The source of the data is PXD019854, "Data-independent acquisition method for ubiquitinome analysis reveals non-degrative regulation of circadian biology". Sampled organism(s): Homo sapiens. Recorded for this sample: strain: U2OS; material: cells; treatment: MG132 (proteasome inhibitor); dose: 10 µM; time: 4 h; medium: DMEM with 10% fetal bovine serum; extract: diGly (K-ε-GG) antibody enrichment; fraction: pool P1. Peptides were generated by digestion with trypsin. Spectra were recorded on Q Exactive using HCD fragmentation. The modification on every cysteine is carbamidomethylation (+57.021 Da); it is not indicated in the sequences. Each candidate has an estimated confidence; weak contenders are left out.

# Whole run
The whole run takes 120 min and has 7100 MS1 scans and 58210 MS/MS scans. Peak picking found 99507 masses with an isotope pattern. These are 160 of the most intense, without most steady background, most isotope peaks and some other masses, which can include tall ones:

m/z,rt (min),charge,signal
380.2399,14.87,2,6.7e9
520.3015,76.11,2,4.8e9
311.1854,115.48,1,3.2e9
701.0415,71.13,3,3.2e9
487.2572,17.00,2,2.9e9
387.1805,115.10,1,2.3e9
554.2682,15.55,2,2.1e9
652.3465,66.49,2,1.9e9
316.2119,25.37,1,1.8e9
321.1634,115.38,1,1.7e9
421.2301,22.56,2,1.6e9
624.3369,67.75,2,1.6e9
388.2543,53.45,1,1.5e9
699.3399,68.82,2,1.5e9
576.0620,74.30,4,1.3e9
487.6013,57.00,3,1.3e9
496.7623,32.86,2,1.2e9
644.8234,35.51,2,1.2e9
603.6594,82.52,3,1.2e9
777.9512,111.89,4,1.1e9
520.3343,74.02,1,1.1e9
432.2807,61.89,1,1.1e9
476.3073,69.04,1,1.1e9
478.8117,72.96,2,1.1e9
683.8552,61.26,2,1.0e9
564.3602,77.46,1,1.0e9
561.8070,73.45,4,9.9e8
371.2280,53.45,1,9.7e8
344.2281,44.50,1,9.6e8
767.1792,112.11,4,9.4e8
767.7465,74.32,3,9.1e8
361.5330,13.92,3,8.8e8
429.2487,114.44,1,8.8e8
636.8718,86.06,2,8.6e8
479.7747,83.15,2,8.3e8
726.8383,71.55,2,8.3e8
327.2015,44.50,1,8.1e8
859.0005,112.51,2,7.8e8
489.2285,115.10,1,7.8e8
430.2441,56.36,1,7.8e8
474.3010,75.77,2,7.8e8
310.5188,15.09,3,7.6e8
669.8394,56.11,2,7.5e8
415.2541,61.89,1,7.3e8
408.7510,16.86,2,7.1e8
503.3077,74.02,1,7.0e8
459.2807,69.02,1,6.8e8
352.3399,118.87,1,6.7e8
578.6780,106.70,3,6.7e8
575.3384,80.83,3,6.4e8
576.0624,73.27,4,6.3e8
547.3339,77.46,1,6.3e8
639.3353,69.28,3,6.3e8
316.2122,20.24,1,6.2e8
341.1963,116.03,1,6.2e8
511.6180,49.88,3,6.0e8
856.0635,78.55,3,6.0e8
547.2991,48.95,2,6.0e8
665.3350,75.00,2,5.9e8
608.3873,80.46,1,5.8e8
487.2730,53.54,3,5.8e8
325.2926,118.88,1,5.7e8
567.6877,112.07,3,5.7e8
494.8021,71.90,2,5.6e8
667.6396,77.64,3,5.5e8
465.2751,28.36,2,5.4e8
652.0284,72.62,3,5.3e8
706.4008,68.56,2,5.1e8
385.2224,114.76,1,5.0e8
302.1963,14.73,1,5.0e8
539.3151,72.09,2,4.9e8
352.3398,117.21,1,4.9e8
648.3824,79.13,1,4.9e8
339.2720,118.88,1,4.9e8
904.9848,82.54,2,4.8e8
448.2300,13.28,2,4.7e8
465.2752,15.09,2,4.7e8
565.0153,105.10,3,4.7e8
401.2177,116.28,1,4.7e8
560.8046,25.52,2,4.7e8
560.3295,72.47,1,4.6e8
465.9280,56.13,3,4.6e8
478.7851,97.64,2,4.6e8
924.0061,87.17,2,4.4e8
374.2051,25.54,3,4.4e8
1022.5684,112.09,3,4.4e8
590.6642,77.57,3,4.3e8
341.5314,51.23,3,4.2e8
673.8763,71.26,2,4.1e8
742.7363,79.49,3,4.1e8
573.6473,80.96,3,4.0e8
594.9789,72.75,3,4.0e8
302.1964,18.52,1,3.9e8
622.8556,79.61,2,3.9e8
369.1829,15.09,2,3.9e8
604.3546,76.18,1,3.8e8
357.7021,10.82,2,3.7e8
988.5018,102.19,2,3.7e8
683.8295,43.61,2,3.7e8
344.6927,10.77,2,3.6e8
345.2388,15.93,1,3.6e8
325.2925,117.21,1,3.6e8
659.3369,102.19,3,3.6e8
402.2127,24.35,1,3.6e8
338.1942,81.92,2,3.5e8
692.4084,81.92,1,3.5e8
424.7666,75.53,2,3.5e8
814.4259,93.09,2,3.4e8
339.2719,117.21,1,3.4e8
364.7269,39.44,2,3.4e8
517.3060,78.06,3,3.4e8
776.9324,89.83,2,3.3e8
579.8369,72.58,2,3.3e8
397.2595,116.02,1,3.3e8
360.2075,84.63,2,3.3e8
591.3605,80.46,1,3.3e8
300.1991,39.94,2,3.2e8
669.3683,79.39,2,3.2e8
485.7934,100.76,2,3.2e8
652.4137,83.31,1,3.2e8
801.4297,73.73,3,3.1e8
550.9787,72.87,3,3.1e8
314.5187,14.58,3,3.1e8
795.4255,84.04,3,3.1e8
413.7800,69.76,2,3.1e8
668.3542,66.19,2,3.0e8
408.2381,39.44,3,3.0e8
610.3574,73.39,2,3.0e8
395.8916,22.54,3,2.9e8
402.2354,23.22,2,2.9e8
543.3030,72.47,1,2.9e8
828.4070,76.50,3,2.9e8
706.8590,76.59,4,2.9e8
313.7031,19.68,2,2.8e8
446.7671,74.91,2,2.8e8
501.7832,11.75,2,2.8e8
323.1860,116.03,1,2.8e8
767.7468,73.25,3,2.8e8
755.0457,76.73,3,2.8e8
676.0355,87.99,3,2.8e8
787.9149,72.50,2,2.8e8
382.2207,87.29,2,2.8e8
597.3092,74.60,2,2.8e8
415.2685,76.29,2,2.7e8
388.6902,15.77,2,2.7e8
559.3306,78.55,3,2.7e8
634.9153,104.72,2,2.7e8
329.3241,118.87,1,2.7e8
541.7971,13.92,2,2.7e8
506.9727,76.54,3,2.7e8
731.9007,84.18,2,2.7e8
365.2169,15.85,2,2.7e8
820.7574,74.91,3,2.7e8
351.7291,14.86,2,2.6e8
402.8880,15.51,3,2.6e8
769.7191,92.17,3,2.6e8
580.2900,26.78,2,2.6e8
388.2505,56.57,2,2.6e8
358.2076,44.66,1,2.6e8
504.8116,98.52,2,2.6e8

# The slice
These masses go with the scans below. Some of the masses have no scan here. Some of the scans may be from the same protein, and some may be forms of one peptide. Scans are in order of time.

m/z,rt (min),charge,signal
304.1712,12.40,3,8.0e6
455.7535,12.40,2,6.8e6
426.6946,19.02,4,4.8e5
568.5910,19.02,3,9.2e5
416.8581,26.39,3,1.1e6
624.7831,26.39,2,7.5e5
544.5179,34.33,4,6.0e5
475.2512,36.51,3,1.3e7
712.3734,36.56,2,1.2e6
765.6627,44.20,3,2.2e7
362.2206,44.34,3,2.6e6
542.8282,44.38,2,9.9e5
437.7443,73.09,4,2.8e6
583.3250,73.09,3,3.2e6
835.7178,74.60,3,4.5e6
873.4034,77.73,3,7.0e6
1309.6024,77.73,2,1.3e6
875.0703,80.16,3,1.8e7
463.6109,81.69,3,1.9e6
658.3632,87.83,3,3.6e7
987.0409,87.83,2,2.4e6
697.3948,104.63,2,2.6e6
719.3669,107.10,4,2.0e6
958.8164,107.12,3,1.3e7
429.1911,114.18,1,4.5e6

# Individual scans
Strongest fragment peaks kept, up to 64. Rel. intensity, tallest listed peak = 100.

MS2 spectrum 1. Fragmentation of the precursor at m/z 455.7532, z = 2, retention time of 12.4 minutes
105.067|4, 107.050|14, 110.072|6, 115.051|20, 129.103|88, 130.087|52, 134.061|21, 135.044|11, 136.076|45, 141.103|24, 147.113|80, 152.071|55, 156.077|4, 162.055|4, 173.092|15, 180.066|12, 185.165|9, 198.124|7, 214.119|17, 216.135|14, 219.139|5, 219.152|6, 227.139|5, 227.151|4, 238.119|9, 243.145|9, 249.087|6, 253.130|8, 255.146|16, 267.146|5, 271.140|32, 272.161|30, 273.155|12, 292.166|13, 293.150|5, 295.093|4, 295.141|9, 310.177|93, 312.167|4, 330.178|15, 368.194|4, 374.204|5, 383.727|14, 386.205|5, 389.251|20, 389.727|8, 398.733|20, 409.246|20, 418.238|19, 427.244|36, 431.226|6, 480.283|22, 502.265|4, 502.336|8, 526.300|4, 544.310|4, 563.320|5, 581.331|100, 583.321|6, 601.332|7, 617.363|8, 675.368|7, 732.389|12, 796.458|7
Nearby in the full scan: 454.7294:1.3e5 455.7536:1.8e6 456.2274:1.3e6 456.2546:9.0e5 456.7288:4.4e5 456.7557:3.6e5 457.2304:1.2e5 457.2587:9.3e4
Candidate sequences:
#1 SK[GG]TAVYK (prob. 99%)
Protein: Caveolae-associated protein 1 (CAVIN1, Q6NZI2)
Fragment annotation: 129.103 (y_1-H2O), 130.087 (y_1-NH3), 136.076 (imm(Y)), 147.113 (y_1), 173.092 (TA internal), 272.161 (TAV internal), 292.166 (b_5-H2O++), 293.150 (y_2-NH3), 310.177 (y_2), 312.167 (b_2-H2O), 330.178 (b_2), 409.246 (y_3), 431.226 (b_3), 480.283 (y_4), 502.265 (b_4), 563.320 (y_5-H2O), 581.331 (y_5), 583.321 (b_5-H2O), 601.332 (b_5)

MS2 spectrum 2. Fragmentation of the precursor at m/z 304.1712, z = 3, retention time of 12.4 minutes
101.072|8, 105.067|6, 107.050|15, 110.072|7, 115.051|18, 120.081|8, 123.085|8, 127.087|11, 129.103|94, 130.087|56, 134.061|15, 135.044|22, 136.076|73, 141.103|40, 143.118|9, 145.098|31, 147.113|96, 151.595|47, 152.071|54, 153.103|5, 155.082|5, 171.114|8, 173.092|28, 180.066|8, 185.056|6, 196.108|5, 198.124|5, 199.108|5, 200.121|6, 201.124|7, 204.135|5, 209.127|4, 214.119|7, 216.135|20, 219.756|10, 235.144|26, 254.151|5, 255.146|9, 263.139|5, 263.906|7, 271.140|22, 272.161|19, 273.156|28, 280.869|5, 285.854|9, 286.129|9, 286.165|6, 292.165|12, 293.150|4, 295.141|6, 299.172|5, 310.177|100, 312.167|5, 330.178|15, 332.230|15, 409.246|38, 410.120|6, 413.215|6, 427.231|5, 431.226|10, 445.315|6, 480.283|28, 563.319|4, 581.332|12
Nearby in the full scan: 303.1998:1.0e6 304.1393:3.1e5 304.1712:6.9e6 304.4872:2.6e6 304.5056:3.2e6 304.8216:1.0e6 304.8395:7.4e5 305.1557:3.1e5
Same neutral mass as scan 1, at another charge and at about the same time. Recurring here: scan 1's b_2, b_3, y_1, y_2, y_3, y_4 and y_5.
Candidate sequences:
#1 SK[GG]TAVYK (prob. 99%)
Protein: Caveolae-associated protein 1 (CAVIN1, Q6NZI2)
Fragment annotation: 129.103 (y_1-H2O), 130.087 (y_1-NH3), 136.076 (imm(Y)), 147.113 (y_1), 254.151 (TAV-H2O internal), 272.161 (TAV internal), 292.165 (b_5-H2O++), 293.150 (y_2-NH3), 310.177 (y_2), 312.167 (b_2-H2O), 330.178 (b_2), 409.246 (y_3), 413.215 (b_3-H2O), 431.226 (b_3), 480.283 (y_4), 563.319 (y_5-H2O), 581.332 (y_5)

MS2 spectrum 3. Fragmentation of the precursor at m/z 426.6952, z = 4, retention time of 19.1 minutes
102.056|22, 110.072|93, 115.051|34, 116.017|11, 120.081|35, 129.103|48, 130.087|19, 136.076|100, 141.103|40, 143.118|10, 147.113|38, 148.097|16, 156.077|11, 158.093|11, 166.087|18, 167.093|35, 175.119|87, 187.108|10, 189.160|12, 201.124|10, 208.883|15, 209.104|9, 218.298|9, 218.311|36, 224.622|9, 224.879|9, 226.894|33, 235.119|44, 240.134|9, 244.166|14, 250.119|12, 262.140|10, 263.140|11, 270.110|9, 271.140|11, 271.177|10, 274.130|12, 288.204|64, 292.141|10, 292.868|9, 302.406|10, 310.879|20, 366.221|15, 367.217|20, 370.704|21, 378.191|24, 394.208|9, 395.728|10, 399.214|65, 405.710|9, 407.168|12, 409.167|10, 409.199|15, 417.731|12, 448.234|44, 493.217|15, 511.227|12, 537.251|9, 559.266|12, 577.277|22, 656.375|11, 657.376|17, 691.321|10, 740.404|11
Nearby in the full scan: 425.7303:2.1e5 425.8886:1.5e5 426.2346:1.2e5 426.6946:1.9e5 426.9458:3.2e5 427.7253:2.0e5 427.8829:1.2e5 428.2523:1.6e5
Candidate sequences:
#1 HPGDSK[GG]NYNECIR (prob. 99%)
Protein: Ubiquitin-conjugating enzyme E2 Z (UBE2Z, Q9H832)
Fragment annotation: 102.056 (imm(E)), 110.072 (imm(H)), 136.076 (imm(Y)), 158.093 (y_1-NH3), 175.119 (y_1), 224.622 (y_3++), 235.119 (b_2), 270.110 (PGD internal), 271.177 (y_2-NH3), 274.130 (b_3-H2O), 288.204 (y_2), 292.141 (b_3), 407.168 (b_4), 448.234 (y_3), 559.266 (y_4-H2O), 577.277 (y_4), 691.321 (y_5)

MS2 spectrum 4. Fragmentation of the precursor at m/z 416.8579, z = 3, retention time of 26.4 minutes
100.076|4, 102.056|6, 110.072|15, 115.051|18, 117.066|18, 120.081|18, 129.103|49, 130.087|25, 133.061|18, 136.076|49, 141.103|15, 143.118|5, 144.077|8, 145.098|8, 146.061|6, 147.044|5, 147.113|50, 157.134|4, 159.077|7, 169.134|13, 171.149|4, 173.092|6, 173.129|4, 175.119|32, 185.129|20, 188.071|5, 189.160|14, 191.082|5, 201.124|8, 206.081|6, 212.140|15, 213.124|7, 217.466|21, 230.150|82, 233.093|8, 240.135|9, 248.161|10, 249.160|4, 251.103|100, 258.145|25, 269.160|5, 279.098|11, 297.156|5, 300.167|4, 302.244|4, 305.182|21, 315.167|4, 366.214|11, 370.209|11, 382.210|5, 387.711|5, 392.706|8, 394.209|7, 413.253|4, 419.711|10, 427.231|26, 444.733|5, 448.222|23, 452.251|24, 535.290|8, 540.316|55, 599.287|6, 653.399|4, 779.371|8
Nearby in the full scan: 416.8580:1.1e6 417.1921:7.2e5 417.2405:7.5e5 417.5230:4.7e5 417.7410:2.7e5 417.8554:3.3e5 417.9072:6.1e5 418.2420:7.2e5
Candidate sequences:
#1 DYEK[GG]M[Oxidation]FGTK (prob. 99%)
Protein: PDZ and LIM domain protein 7 (PDLIM7, Q9NR12)
Fragment annotation: 102.056 (imm(E)), 120.081 (imm(F)), 129.103 (y_1-H2O), 130.087 (y_1-NH3), 136.076 (imm(Y)), 147.113 (y_1), 230.150 (y_2-H2O), 248.161 (y_2), 251.103 (a_2), 279.098 (b_2), 305.182 (y_3), 452.251 (y_4), 535.290 (y_5-CH4SO), 599.287 (y_5)

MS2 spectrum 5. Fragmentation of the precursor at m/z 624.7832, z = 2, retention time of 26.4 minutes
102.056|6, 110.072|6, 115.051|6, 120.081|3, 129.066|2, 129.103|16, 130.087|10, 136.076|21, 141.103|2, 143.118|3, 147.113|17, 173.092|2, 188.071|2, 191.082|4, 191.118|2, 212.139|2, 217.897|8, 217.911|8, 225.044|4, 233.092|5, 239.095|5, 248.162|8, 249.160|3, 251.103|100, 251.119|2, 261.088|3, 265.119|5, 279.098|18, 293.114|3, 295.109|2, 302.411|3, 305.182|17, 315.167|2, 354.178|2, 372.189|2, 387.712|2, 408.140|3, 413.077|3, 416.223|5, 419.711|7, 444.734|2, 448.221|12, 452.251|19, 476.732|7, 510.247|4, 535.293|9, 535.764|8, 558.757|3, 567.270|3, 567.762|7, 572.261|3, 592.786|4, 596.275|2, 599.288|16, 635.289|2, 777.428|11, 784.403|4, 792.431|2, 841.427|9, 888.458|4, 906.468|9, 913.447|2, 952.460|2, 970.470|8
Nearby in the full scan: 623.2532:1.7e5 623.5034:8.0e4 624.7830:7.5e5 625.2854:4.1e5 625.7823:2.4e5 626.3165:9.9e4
Same neutral mass as scan 4, at another charge and at about the same time. Shared peaks include scan 4's b_2, y_1, y_2, y_3, y_4 and y_5.
Candidate sequences:
#1 DYEK[GG]M[Oxidation]FGTK (prob. 99%)
Protein: PDZ and LIM domain protein 7 (PDLIM7, Q9NR12)
Fragment annotation: 102.056 (imm(E)), 120.081 (imm(F)), 129.103 (y_1-H2O), 130.087 (y_1-NH3), 136.076 (imm(Y)), 147.113 (y_1), 248.162 (y_2), 251.103 (a_2), 261.088 (b_2-H2O), 265.119 (YE-CO internal), 279.098 (b_2), 293.114 (YE internal), 305.182 (y_3), 354.178 (EK[GG]-H2O internal), 372.189 (EK[GG] internal), 408.140 (b_3), 452.251 (y_4), 476.732 (y_7-H2O++), 535.293 (y_5-CH4SO), 558.757 (y_8-NH3++), 567.270 (y_8++), 592.786 (prec-CH4SO++), 599.288 (y_5), 777.428 (y_6-CH4SO), 841.427 (y_6), 906.468 (y_7-CH4SO), 952.460 (y_7-H2O), 970.470 (y_7)

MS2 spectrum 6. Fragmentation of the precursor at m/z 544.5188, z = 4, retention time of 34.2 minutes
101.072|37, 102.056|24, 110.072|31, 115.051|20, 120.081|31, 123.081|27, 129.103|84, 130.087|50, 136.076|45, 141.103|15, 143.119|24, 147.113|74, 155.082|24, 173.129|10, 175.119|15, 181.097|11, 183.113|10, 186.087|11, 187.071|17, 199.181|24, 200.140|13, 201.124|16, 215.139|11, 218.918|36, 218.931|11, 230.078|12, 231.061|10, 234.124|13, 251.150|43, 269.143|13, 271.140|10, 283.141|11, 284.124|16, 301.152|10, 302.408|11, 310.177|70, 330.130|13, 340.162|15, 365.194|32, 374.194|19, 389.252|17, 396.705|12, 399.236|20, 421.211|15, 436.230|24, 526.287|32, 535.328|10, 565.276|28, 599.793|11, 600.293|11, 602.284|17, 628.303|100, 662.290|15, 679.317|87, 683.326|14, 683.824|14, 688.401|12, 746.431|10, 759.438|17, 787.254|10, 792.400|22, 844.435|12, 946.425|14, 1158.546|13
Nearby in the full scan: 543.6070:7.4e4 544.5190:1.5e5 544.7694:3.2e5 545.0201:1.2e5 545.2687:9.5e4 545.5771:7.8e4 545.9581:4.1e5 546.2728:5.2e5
Candidate sequences:
#1 IHNAENIQPGEQK[GG]YEYK (prob. 99%)
Protein: Eukaryotic translation initiation factor 4 gamma 1 (EIF4G1, Q04637)
Fragment annotation: 101.072 (imm(Q)), 102.056 (imm(E)), 110.072 (imm(H)), 129.103 (y_1-H2O), 130.087 (y_1-NH3), 136.076 (imm(Y)), 147.113 (y_1), 155.082 (PG internal), 186.087 (NA internal), 187.071 (GE internal), 251.150 (b_2), 283.141 (b_5++), 284.124 (PGE internal), 310.177 (y_2), 340.162 (b_6++), 365.194 (b_3), 396.705 (b_7++), 421.211 (y_3-H2O), 436.230 (b_4), 565.276 (b_5), 602.284 (y_4), 628.303 (y_9++), 662.290 (b_6-NH3), 679.317 (b_6), 683.326 (y_10-H2O++), 683.824 (y_10-NH3++), 792.400 (b_7), 1158.546 (y_8)

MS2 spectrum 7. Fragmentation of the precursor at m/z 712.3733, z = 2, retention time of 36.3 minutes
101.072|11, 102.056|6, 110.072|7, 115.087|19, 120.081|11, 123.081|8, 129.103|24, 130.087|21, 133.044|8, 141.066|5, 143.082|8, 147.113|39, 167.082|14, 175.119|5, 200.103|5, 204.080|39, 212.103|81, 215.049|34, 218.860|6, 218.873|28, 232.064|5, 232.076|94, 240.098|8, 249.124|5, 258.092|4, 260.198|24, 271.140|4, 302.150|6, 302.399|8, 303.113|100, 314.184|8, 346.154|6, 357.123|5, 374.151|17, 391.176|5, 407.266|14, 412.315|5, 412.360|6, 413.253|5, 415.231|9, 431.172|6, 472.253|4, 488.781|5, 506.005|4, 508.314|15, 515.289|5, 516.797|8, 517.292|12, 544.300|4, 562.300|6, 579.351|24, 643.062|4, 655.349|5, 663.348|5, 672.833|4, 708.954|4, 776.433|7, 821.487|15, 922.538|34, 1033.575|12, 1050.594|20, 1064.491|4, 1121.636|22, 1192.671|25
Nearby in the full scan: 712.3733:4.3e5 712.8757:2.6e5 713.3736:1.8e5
Candidate sequences:
#1 ACAAQTK[GG]ATFLK (prob. 99%)
Protein: 26S proteasome regulatory subunit 6A (PSMC3, P17980)
Fragment annotation: 101.072 (imm(Q)), 115.087 (AA-CO internal), 120.081 (imm(F)), 129.103 (y_1-H2O), 130.087 (y_1-NH3), 133.044 (imm(C(cam))), 143.082 (AA internal), 147.113 (y_1), 200.103 (AQ internal), 204.080 (a_2), 232.076 (b_2), 249.124 (TF internal), 260.198 (y_2), 271.140 (AAQ internal), 303.113 (b_3), 314.184 (K[GG]A internal), 346.154 (a_4), 374.151 (b_4), 407.266 (y_3), 415.231 (TK[GG]A internal), 431.172 (CAAQ internal), 472.253 (QTK[GG] internal), 508.314 (y_4), 516.797 (y_8-H2O++), 517.292 (y_8-NH3++), 562.300 (K[GG]ATF internal), 579.351 (y_5), 821.487 (y_6), 922.538 (y_7), 1033.575 (y_8-NH3), 1050.594 (y_8), 1121.636 (y_9), 1192.671 (y_10)

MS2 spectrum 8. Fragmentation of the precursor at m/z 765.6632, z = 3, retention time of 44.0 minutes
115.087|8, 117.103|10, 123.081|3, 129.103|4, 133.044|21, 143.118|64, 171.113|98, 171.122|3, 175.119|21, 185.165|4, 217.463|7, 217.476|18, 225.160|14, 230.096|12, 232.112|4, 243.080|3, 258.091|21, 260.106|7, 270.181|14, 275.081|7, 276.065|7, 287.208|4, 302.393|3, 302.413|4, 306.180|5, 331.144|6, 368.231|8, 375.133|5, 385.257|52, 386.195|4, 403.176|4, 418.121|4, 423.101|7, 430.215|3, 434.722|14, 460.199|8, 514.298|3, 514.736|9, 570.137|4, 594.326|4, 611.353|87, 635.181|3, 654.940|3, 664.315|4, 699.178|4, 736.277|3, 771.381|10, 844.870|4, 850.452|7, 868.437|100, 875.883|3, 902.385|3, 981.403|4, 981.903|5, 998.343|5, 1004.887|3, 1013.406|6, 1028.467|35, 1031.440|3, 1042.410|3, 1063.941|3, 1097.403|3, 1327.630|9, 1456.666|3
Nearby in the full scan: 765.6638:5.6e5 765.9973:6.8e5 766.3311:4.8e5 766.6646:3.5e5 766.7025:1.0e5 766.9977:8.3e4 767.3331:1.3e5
Candidate sequences:
#1 VAVCDM[Oxidation]M[Oxidation]EGK[GG]CPCPEPLR (prob. 99%)
Protein: Ubiquitin-conjugating enzyme E2 Z (UBE2Z, Q9H832)
Fragment annotation: 133.044 (imm(C(cam))), 143.118 (a_2), 171.113 (b_2), 175.119 (y_1), 230.096 (CP-CO internal), 232.112 (VC-CO internal), 258.091 (CP internal), 260.106 (VC internal), 270.181 (b_3), 276.065 (CD internal), 306.180 (y_5++), 331.144 (AVC internal), 368.231 (y_3-NH3), 375.133 (VCD internal), 385.257 (y_3), 386.195 (y_6++), 403.176 (K[GG]C internal), 418.121 (CPC internal), 423.101 (CDM[Oxidation] internal), 430.215 (b_4), 434.722 (y_7++), 460.199 (GK[GG]C internal), 514.298 (y_4), 514.736 (y_8++), 570.137 (CDM[Oxidation]M[Oxidation] internal), 594.326 (y_5-NH3), 611.353 (y_5), 664.315 (y_10++), 771.381 (y_6), 868.437 (y_7), 875.883 (y_13++), 981.403 (y_15-CH4SO++), 981.903 (y_15-CH4SO++ M+1), 1004.887 (y_15-NH3++), 1013.406 (y_15++), 1028.467 (y_8), 1327.630 (y_10), 1456.666 (y_11)

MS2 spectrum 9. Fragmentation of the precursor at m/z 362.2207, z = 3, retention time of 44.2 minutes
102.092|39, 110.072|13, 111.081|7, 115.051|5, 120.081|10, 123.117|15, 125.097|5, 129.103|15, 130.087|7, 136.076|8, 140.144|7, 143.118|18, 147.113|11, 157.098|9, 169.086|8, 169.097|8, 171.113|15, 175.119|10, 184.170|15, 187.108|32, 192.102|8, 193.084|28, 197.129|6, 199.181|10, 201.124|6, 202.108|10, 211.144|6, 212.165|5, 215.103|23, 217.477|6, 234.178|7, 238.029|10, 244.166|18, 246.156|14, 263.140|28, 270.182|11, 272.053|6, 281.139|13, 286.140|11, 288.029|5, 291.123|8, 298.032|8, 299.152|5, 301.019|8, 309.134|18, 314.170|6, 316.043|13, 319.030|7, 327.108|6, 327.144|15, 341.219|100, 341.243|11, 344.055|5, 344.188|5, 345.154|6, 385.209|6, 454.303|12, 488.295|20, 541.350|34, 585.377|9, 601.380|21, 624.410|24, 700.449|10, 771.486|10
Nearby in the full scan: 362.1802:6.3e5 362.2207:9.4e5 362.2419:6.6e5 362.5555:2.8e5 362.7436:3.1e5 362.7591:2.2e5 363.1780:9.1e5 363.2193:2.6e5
Candidate sequences:
#1 VDVAVLK[GG]AR (prob. 99%)
Protein: Eukaryotic translation initiation factor 4 gamma 1 (EIF4G1, Q04637)
Fragment annotation: 175.119 (y_1), 187.108 (a_2), 215.103 (b_2), 246.156 (y_2), 314.170 (b_3), 385.209 (b_4), 488.295 (y_3), 601.380 (y_4), 700.449 (y_5), 771.486 (y_6)
Looks chimeric with: VGIIPPK (2+), giving 147.113 (y_1), 157.098 (b_2), 244.166 (y_2), 270.182 (b_3), 341.219 (y_3), 454.303 (y_4), 624.410 (y_6)

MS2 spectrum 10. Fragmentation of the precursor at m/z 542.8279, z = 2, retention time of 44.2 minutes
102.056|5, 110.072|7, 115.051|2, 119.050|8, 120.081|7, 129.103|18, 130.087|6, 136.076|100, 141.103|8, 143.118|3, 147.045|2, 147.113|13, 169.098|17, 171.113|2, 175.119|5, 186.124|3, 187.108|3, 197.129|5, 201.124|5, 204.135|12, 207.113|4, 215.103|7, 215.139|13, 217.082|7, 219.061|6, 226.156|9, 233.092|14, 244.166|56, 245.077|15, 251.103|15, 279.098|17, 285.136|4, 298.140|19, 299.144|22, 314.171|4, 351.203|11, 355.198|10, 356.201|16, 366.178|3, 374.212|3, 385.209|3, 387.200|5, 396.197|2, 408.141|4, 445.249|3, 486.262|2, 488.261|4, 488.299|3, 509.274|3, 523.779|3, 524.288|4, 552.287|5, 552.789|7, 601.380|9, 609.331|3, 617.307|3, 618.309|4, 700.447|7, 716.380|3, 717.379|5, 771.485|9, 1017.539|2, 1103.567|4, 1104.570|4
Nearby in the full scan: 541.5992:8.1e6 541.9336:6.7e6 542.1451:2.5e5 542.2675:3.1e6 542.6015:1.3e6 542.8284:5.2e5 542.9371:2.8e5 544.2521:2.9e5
The same neutral mass as scan 9, in a different charge state and at about the same time. The peaks in common include that scan's b_2, b_3, b_4, y_1, y_3, y_4, y_5 and y_6.
Candidate sequences:
#1 VDVAVLK[GG]AR (prob. 90%)
Protein: Eukaryotic translation initiation factor 4 gamma 1 (EIF4G1, Q04637)
Fragment annotation: 175.119 (y_1), 187.108 (a_2), 215.103 (b_2), 314.171 (b_3), 385.209 (b_4), 488.299 (y_3), 601.380 (y_4), 700.447 (y_5), 771.485 (y_6)

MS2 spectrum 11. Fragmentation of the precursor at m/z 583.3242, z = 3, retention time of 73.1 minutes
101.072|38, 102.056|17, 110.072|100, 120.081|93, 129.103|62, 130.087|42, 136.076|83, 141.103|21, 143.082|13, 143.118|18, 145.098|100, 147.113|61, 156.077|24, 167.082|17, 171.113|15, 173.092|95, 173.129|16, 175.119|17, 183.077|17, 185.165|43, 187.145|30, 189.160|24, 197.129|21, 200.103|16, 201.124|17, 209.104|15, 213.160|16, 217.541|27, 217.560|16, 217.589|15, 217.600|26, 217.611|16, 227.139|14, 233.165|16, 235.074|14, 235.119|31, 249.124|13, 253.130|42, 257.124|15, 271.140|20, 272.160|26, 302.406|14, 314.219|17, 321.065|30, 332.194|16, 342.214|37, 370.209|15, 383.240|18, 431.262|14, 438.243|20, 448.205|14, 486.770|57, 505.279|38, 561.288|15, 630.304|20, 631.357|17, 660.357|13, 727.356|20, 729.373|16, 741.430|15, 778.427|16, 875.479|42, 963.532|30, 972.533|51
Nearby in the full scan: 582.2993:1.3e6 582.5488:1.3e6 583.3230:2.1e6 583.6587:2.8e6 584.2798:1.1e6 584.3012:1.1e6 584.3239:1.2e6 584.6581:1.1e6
Candidate sequences:
#1 TAVYK[GG]VPPFTFHVK (prob. 99%)
Protein: Caveolae-associated protein 1 (CAVIN1, Q6NZI2)
Fragment annotation: 110.072 (imm(H)), 120.081 (imm(F)), 129.103 (y_1-H2O), 130.087 (y_1-NH3), 136.076 (imm(Y)), 143.118 (AV-CO internal), 145.098 (a_2), 147.113 (y_1), 171.113 (AV internal), 173.092 (b_2), 197.129 (VP internal), 249.124 (FT internal), 272.160 (b_3), 314.219 (K[GG]V-CO internal), 342.214 (K[GG]V internal), 383.240 (y_3), 438.243 (y_7++), 486.770 (y_8++), 505.279 (VYK[GG] internal), 630.304 (PFTFH internal), 631.357 (y_5), 727.356 (PPFTFH internal), 729.373 (PFTFHV internal), 778.427 (y_6), 875.479 (y_7), 972.533 (y_8)

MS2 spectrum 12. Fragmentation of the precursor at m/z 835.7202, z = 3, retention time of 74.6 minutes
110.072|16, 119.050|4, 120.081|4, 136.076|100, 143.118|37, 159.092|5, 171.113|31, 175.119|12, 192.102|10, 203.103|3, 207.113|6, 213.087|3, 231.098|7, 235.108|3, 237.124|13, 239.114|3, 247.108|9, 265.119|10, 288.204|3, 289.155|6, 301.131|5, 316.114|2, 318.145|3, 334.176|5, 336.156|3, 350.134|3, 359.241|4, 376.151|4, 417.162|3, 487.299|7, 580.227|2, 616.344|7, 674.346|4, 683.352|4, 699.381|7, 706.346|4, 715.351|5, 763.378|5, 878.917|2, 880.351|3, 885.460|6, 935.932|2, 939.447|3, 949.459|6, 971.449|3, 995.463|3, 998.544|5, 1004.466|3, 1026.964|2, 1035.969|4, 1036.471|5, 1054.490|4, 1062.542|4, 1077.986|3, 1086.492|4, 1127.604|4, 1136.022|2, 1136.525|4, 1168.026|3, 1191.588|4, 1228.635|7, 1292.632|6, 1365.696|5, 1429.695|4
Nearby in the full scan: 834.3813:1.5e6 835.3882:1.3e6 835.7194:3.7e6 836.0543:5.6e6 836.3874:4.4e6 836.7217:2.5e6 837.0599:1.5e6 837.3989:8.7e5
Candidate sequences:
#1 VAYTEADYYHTELWM[Oxidation]EQALR (prob. 99%)
Protein: Prolyl 4-hydroxylase subunit alpha-1 (P4HA1, P13674)
Fragment annotation: 110.072 (imm(H)), 136.076 (imm(Y)), 143.118 (a_2), 159.092 (imm(W)), 171.113 (b_2), 175.119 (y_1), 203.103 (TE-CO internal), 207.113 (AY-CO internal), 213.087 (TE-H2O internal), 231.098 (TE internal), 235.108 (AY internal), 237.124 (YT-CO internal), 239.114 (HT internal), 247.108 (YT-H2O internal), 265.119 (YT internal), 288.204 (y_2), 301.131 (YH internal), 316.114 (EAD internal), 318.145 (AYT-H2O internal), 334.176 (b_3), 336.156 (AYT internal), 350.134 (ADY internal), 359.241 (y_3), 417.162 (TEAD internal), 487.299 (y_4), 616.344 (y_5), 683.352 (y_11-CH4SO++), 699.381 (y_6-CH4SO), 706.346 (y_11-H2O++), 715.351 (y_11++), 763.378 (y_6), 885.460 (y_7-CH4SO), 935.932 (y_14++), 939.447 (y_15-CH4SO++), 949.459 (y_7), 971.449 (y_15++), 998.544 (y_8-CH4SO), 1026.964 (y_16-H2O++), 1035.969 (y_16++), 1036.471 (y_16++ M+1), 1054.490 (y_17-CH4SO++), 1062.542 (y_8), 1077.986 (y_17-NH3++), 1086.492 (y_17++), 1136.022 (y_18-CH4SO++), 1136.525 (y_18-CH4SO++ M+1), 1168.026 (y_18++), 1191.588 (y_9), 1228.635 (y_10-CH4SO), 1292.632 (y_10), 1365.696 (y_11-CH4SO), 1429.695 (y_11)

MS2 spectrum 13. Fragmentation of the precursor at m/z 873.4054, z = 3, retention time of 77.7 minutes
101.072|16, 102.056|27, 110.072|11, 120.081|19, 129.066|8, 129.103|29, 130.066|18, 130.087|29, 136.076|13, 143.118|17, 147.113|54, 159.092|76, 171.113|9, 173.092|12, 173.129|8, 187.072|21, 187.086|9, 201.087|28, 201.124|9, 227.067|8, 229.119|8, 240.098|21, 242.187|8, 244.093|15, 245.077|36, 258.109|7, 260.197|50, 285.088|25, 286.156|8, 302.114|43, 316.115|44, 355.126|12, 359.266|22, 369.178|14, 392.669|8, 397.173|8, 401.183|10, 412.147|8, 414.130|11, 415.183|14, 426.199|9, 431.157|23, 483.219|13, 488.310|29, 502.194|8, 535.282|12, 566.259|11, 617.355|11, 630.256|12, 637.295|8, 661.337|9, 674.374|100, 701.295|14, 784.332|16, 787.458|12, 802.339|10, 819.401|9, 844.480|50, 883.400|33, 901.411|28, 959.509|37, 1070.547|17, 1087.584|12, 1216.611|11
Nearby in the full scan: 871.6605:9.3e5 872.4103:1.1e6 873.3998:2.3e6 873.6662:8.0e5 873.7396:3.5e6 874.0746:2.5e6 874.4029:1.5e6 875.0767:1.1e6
Candidate sequences:
#1 [Gln->pyro-Glu]-QEK[GG]M[Oxidation]ATVWDEAEQDGIGEEVLK (prob. 99%)
Protein: 26S proteasome regulatory subunit 6A (PSMC3, P17980)
Fragment annotation: 101.072 (imm(Q)), 102.056 (imm(E)), 129.103 (y_1-H2O), 130.087 (y_1-NH3), 143.118 (GI-CO internal), 147.113 (y_1), 159.092 (imm(W)), 171.113 (GI internal), 173.092 (AT internal), 173.129 (TV-CO internal), 187.072 (GE internal), 201.087 (EA internal), 201.124 (TV internal), 227.067 (DE-H2O internal), 229.119 (EV internal), 240.098 (EQ-H2O internal), 242.187 (y_2-H2O), 244.093 (QD internal), 245.077 (DE internal), 258.109 (EQ internal), 260.197 (y_2), 286.156 (VW internal), 302.114 (WD internal), 316.115 (DEA internal), 359.266 (y_3), 392.669 (b_6-H2O++), 401.183 (VWD internal), 415.183 (GEEV internal), 431.157 (WDE internal), 483.219 (b_3), 488.310 (y_4), 502.194 (WDEA internal), 535.282 (y_10-H2O++), 566.259 (b_4-CH4SO), 617.355 (y_5), 630.256 (b_4), 637.295 (b_5-CH4SO), 674.374 (y_6), 701.295 (b_5), 784.332 (b_6-H2O), 787.458 (y_7), 802.339 (b_6), 844.480 (y_8), 883.400 (b_7-H2O), 901.411 (b_7), 959.509 (y_9), 1070.547 (y_10-NH3), 1216.611 (y_11)

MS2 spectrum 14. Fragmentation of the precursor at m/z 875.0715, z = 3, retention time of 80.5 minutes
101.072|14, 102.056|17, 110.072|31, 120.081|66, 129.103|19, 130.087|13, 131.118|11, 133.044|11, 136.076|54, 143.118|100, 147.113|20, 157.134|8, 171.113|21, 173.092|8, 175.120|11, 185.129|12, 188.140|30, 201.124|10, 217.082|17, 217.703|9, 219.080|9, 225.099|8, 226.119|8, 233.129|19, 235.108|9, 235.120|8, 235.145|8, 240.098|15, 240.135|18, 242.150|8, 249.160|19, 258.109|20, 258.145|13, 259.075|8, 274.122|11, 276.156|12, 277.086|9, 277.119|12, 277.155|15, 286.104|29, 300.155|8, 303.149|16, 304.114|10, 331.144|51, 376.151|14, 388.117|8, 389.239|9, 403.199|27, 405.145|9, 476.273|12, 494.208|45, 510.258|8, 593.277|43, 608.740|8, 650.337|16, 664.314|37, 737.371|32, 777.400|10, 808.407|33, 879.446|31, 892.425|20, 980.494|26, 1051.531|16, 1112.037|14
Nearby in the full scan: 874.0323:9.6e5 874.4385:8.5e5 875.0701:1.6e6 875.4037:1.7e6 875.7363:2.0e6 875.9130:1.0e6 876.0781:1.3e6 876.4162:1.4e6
Candidate sequences: no confident match

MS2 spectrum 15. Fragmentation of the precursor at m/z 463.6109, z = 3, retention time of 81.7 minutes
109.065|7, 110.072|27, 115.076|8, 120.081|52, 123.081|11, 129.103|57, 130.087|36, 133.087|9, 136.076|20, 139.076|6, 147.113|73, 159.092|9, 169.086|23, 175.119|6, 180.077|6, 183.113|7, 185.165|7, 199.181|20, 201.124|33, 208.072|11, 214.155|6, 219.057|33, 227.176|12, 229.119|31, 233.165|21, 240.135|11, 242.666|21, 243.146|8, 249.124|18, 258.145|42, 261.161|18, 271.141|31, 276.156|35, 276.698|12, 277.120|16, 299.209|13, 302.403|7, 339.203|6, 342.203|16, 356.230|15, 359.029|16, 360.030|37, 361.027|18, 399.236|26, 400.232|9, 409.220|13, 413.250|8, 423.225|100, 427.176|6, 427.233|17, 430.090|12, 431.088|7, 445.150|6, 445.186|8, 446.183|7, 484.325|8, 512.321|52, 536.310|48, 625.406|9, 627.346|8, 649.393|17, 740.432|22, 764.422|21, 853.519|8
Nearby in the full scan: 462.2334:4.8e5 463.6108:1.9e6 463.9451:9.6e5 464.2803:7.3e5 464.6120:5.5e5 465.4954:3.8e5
Candidate sequences:
#1 LK[GG]GVIDLIFEK (prob. 99%)
Protein: Eukaryotic translation initiation factor 4 gamma 1 (EIF4G1, Q04637)
Fragment annotation: 120.081 (imm(F)), 129.103 (y_1-H2O), 130.087 (y_1-NH3), 147.113 (y_1), 199.181 (LI-CO internal), 201.124 (ID-CO internal), 227.176 (LI internal), 229.119 (ID internal), 233.165 (IF-CO internal), 249.124 (FE-CO internal), 258.145 (y_2-H2O), 261.161 (IF internal), 276.156 (y_2), 277.120 (FE internal), 339.203 (b_2-NH3), 342.203 (IDL internal), 356.230 (b_2), 399.236 (K[GG]GV internal), 413.250 (b_3), 423.225 (y_3), 484.325 (a_4), 512.321 (b_4), 536.310 (y_4), 625.406 (b_5), 649.393 (y_5), 740.432 (b_6), 764.422 (y_6), 853.519 (b_7)

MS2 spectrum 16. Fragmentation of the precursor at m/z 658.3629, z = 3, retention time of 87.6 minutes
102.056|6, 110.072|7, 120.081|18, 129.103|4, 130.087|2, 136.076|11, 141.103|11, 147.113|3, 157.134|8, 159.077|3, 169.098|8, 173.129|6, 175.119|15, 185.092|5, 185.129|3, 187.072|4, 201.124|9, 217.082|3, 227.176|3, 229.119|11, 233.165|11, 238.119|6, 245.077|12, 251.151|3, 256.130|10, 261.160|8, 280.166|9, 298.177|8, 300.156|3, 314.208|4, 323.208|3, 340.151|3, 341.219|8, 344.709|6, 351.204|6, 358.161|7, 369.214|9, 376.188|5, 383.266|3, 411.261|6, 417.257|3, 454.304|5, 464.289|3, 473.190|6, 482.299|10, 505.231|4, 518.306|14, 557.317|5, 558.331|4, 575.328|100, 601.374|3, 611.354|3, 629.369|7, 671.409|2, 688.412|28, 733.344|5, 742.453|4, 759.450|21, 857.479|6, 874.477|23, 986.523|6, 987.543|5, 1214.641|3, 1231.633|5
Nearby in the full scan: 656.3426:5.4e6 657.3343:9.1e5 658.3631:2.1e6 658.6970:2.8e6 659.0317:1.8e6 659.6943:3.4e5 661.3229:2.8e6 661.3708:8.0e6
Candidate sequences:
#1 APSIIFIDELDAIGTK[GG]R (prob. 99%)
Protein: 26S proteasome regulatory subunit 6A (PSMC3, P17980)
Fragment annotation: 102.056 (imm(E)), 120.081 (imm(F)), 141.103 (a_2), 157.134 (AI-CO internal), 159.077 (GT internal), 169.098 (b_2), 173.129 (SI-CO internal), 175.119 (y_1), 185.092 (PS internal), 185.129 (AI internal), 187.072 (DA internal), 201.124 (SI internal), 217.082 (DE-CO internal), 227.176 (II internal), 229.119 (ID internal), 233.165 (IF-CO internal), 238.119 (b_3-H2O), 245.077 (DE internal), 256.130 (b_3), 261.160 (IF internal), 280.166 (PSI-H2O internal), 298.177 (PSI internal), 300.156 (LDA internal), 314.208 (SII internal), 340.151 (IDE-H2O internal), 341.219 (a_4), 344.709 (y_5++), 351.204 (b_4-H2O), 358.161 (IDE internal), 369.214 (b_4), 376.188 (FID internal), 411.261 (PSII internal), 417.257 (y_2), 454.304 (a_5), 464.289 (b_5-H2O), 473.190 (DELD internal), 482.299 (b_5), 505.231 (FIDE internal), 518.306 (y_3), 557.317 (y_4-H2O), 558.331 (PSIIF internal), 575.328 (y_4), 601.374 (a_6), 611.354 (b_6-H2O), 629.369 (b_6), 688.412 (y_5), 742.453 (b_7), 759.450 (y_6), 857.479 (b_8), 874.477 (y_7), 986.523 (b_9), 1214.641 (b_11), 1231.633 (y_10)

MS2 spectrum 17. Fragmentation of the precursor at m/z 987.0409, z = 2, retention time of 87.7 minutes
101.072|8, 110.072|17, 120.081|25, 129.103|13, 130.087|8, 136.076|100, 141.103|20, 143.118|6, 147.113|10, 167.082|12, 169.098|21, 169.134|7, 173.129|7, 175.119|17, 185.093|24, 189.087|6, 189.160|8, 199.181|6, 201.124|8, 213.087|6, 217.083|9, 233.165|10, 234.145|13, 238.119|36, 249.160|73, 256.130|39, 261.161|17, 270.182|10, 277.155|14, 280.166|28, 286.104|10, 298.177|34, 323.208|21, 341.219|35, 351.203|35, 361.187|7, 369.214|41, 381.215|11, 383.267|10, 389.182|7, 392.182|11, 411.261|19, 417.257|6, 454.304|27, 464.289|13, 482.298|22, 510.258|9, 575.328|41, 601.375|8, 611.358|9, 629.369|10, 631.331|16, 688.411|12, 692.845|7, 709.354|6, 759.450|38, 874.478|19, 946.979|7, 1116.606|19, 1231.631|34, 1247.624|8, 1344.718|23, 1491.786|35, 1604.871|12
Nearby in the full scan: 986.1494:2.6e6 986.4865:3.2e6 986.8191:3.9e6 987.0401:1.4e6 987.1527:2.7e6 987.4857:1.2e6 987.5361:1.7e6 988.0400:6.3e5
Same neutral mass as scan 16, in a different charge state and at about the same time. Shared peaks include that scan's b_6, y_1, y_2, y_4, y_5, y_6, y_7 and y_10.
Candidate sequences:
#1 APSIIFIDELDAIGTK[GG]R (prob. 99%)
Protein: 26S proteasome regulatory subunit 6A (PSMC3, P17980)
Fragment annotation: 120.081 (imm(F)), 141.103 (a_2), 167.082 (PS-H2O internal), 169.098 (b_2), 173.129 (SI-CO internal), 175.119 (y_1), 185.093 (PS internal), 201.124 (SI internal), 233.165 (IF-CO internal), 238.119 (b_3-H2O), 256.130 (b_3), 261.161 (IF internal), 280.166 (PSI-H2O internal), 298.177 (PSI internal), 341.219 (a_4), 351.203 (b_4-H2O), 369.214 (b_4), 411.261 (PSII internal), 417.257 (y_2), 454.304 (a_5), 464.289 (b_5-H2O), 482.298 (b_5), 575.328 (y_4), 601.375 (a_6), 611.358 (b_6-H2O), 629.369 (b_6), 688.411 (y_5), 759.450 (y_6), 874.478 (y_7), 1116.606 (y_9), 1231.631 (y_10), 1344.718 (y_11), 1491.786 (y_12), 1604.871 (y_13)

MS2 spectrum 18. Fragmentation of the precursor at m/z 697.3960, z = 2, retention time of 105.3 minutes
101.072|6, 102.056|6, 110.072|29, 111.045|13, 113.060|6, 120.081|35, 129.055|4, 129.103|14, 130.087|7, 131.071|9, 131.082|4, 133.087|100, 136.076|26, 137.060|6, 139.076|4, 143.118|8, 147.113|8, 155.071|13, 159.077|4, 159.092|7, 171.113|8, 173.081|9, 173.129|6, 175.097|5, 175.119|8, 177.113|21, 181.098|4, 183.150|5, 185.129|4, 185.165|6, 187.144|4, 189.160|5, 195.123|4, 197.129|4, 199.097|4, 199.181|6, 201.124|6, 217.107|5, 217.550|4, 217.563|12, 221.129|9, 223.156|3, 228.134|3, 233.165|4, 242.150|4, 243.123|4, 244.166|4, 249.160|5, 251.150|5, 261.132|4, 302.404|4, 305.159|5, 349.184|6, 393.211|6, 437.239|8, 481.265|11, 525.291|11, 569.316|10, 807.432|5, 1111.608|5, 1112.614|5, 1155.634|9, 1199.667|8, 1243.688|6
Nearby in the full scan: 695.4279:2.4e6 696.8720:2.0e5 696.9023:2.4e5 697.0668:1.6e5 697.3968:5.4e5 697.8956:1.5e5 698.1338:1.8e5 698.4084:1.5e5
Candidate sequences: no reliable match

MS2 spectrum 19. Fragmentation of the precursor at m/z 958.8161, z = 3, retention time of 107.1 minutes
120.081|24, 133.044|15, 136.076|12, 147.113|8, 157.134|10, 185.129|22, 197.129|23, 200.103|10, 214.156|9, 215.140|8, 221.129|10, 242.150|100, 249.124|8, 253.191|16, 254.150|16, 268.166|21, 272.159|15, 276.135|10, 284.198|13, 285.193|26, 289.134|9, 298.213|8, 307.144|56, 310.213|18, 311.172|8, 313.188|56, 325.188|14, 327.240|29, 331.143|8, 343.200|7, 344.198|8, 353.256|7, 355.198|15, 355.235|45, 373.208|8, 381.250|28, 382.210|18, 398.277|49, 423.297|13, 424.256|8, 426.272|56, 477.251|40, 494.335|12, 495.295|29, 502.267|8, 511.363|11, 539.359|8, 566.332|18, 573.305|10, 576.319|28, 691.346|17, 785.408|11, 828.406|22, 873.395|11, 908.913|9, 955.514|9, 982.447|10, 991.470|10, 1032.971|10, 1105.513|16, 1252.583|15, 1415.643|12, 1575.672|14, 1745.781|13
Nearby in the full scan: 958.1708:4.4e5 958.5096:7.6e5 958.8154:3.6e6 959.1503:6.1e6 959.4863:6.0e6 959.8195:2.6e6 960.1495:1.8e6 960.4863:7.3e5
Candidate sequences:
#1 AGLLALSALTFAGLCYFNYHDVGICK (prob. 99%)
Protein: Succinate dehydrogenase [ubiquinone] cytochrome b small subunit, mitochondrial (SDHD, O14521)
Fragment annotation: 120.081 (imm(F)), 133.044 (imm(C(cam))), 136.076 (imm(Y)), 147.113 (y_1), 157.134 (LA-CO internal), 185.129 (LA internal), 197.129 (LT-H2O internal), 214.156 (a_3), 215.140 (LT internal), 221.129 (TF-CO internal), 242.150 (b_3), 249.124 (TF internal), 254.150 (ALS-H2O internal), 272.159 (ALS internal), 276.135 (FAG internal), 284.198 (GLL internal), 289.134 (y_2-H2O), 298.213 (LLA internal), 307.144 (y_2), 327.240 (a_4), 331.143 (GLC internal), 343.200 (ALSA internal), 355.235 (b_4), 373.208 (SALT internal), 398.277 (a_5), 426.272 (b_5), 477.251 (y_4), 511.363 (a_6), 539.359 (b_6), 576.319 (y_5), 691.346 (y_6), 828.406 (y_7), 873.395 (y_14++), 908.913 (y_15++), 982.447 (y_16++), 991.470 (y_8), 1032.971 (y_17++), 1105.513 (y_9), 1252.583 (y_10), 1415.643 (y_11), 1575.672 (y_12), 1745.781 (y_14)

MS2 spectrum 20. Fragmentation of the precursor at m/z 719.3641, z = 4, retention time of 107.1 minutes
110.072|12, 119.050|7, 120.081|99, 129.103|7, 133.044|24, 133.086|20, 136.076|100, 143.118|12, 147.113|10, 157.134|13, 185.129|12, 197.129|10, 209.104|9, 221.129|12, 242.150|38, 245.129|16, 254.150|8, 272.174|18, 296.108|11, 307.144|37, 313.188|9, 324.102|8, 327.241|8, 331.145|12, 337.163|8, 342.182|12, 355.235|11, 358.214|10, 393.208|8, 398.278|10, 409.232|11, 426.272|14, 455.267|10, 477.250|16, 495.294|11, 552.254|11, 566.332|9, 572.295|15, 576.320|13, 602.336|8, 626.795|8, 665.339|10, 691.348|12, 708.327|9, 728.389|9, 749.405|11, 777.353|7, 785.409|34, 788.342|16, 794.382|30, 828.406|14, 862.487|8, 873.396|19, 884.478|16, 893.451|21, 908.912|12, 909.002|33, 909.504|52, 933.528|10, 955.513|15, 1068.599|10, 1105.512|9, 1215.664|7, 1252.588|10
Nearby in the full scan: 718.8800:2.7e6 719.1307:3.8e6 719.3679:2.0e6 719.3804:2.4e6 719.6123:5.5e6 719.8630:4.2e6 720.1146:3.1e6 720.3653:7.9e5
The same neutral mass as scan 19, at another charge and at about the same time. Recurring here: scan 19's y_4, y_5, y_6, y_7, y_9, y_10, y_14++ and y_15++.
Candidate sequences:
#1 AGLLALSALTFAGLCYFNYHDVGICK (prob. 99%)
Protein: Succinate dehydrogenase [ubiquinone] cytochrome b small subunit, mitochondrial (SDHD, O14521)
Fragment annotation: 110.072 (imm(H)), 120.081 (imm(F)), 129.103 (y_1-H2O), 133.044 (imm(C(cam))), 136.076 (imm(Y)), 147.113 (y_1), 157.134 (LA-CO internal), 185.129 (LA internal), 242.150 (b_3), 296.108 (CY-CO internal), 307.144 (y_2), 324.102 (CY internal), 327.241 (a_4), 331.145 (GLC internal), 355.235 (b_4), 398.278 (a_5), 426.272 (b_5), 477.250 (y_4), 576.320 (y_5), 626.795 (y_10++), 691.348 (y_6), 708.327 (y_11++), 788.342 (y_12++), 828.406 (y_7), 873.396 (y_14++), 908.912 (y_15++), 1105.512 (y_9), 1252.588 (y_10)
Looks chimeric with: AHQNTLEVYPPFLFFLAVGGVYHPR (4+), giving 209.104 (b_2), 272.174 (y_2), 337.163 (b_3), 409.232 (y_3), 552.254 (b_5), 572.295 (y_4), 665.339 (b_6), 728.389 (y_6), 785.409 (y_7), 794.382 (b_7), 884.478 (y_8), 893.451 (b_8), 955.513 (y_9), 1068.599 (y_10), 1215.664 (y_11)

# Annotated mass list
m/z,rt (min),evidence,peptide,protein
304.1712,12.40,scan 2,SK[GG]TAVYK,CAVIN1
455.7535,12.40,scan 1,SK[GG]TAVYK,CAVIN1
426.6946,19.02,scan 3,HPGDSK[GG]NYNECIR,UBE2Z
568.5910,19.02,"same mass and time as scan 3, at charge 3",HPGDSK[GG]NYNECIR,UBE2Z
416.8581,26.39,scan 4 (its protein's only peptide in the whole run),DYEK[GG]M[Oxidation]FGTK,PDLIM7 (rests on one peptide)
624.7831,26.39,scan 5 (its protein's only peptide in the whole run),DYEK[GG]M[Oxidation]FGTK,PDLIM7 (rests on one peptide)
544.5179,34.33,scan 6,IHNAENIQPGEQK[GG]YEYK,EIF4G1
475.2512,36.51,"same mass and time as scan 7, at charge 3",ACAAQTK[GG]ATFLK,PSMC3
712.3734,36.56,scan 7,ACAAQTK[GG]ATFLK,PSMC3
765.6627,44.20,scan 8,VAVCDM[Oxidation]M[Oxidation]EGK[GG]CPCPEPLR,UBE2Z
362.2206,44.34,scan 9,VDVAVLK[GG]AR,EIF4G1
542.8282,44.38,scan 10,VDVAVLK[GG]AR,EIF4G1
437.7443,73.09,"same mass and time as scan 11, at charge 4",TAVYK[GG]VPPFTFHVK,CAVIN1
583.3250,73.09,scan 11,TAVYK[GG]VPPFTFHVK,CAVIN1
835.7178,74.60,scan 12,VAYTEADYYHTELWM[Oxidation]EQALR,P4HA1
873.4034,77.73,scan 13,[Gln->pyro-Glu]-QEK[GG]M[Oxidation]ATVWDEAEQDGIGEEVLK,PSMC3
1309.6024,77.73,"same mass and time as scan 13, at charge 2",[Gln->pyro-Glu]-QEK[GG]M[Oxidation]ATVWDEAEQDGIGEEVLK,PSMC3
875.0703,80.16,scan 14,unassigned,-
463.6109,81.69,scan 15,LK[GG]GVIDLIFEK,EIF4G1
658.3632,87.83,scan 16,APSIIFIDELDAIGTK[GG]R,PSMC3
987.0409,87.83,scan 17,APSIIFIDELDAIGTK[GG]R,PSMC3
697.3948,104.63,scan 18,unassigned,-
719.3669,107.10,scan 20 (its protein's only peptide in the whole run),AGLLALSALTFAGLCYFNYHDVGICK,SDHD (rests on one peptide)
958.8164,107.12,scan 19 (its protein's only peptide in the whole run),AGLLALSALTFAGLCYFNYHDVGICK,SDHD (rests on one peptide)
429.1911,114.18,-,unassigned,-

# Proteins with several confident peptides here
- Scans 1, 2 and 11: 2 peptides of Caveolae-associated protein 1 (CAVIN1, Q6NZI2). These scans cover residues 311-326 of its 390 residues.
- Scans 3 and 8: 2 peptides of Ubiquitin-conjugating enzyme E2 Z (UBE2Z, Q9H832). These scans cover residues 233-245 and 251-268 of its 354 residues.
- Scans 6, 9, 10 and 15: 3 peptides of Eukaryotic translation initiation factor 4 gamma 1 (EIF4G1, Q04637). These scans cover residues 581-597, 794-804 and 1499-1507 of its 1599 residues.
- Scans 7, 13, 16 and 17: 3 peptides of 26S proteasome regulatory subunit 6A (PSMC3, P17980). These scans cover residues 14-35, 239-250 and 279-295 of its 439 residues.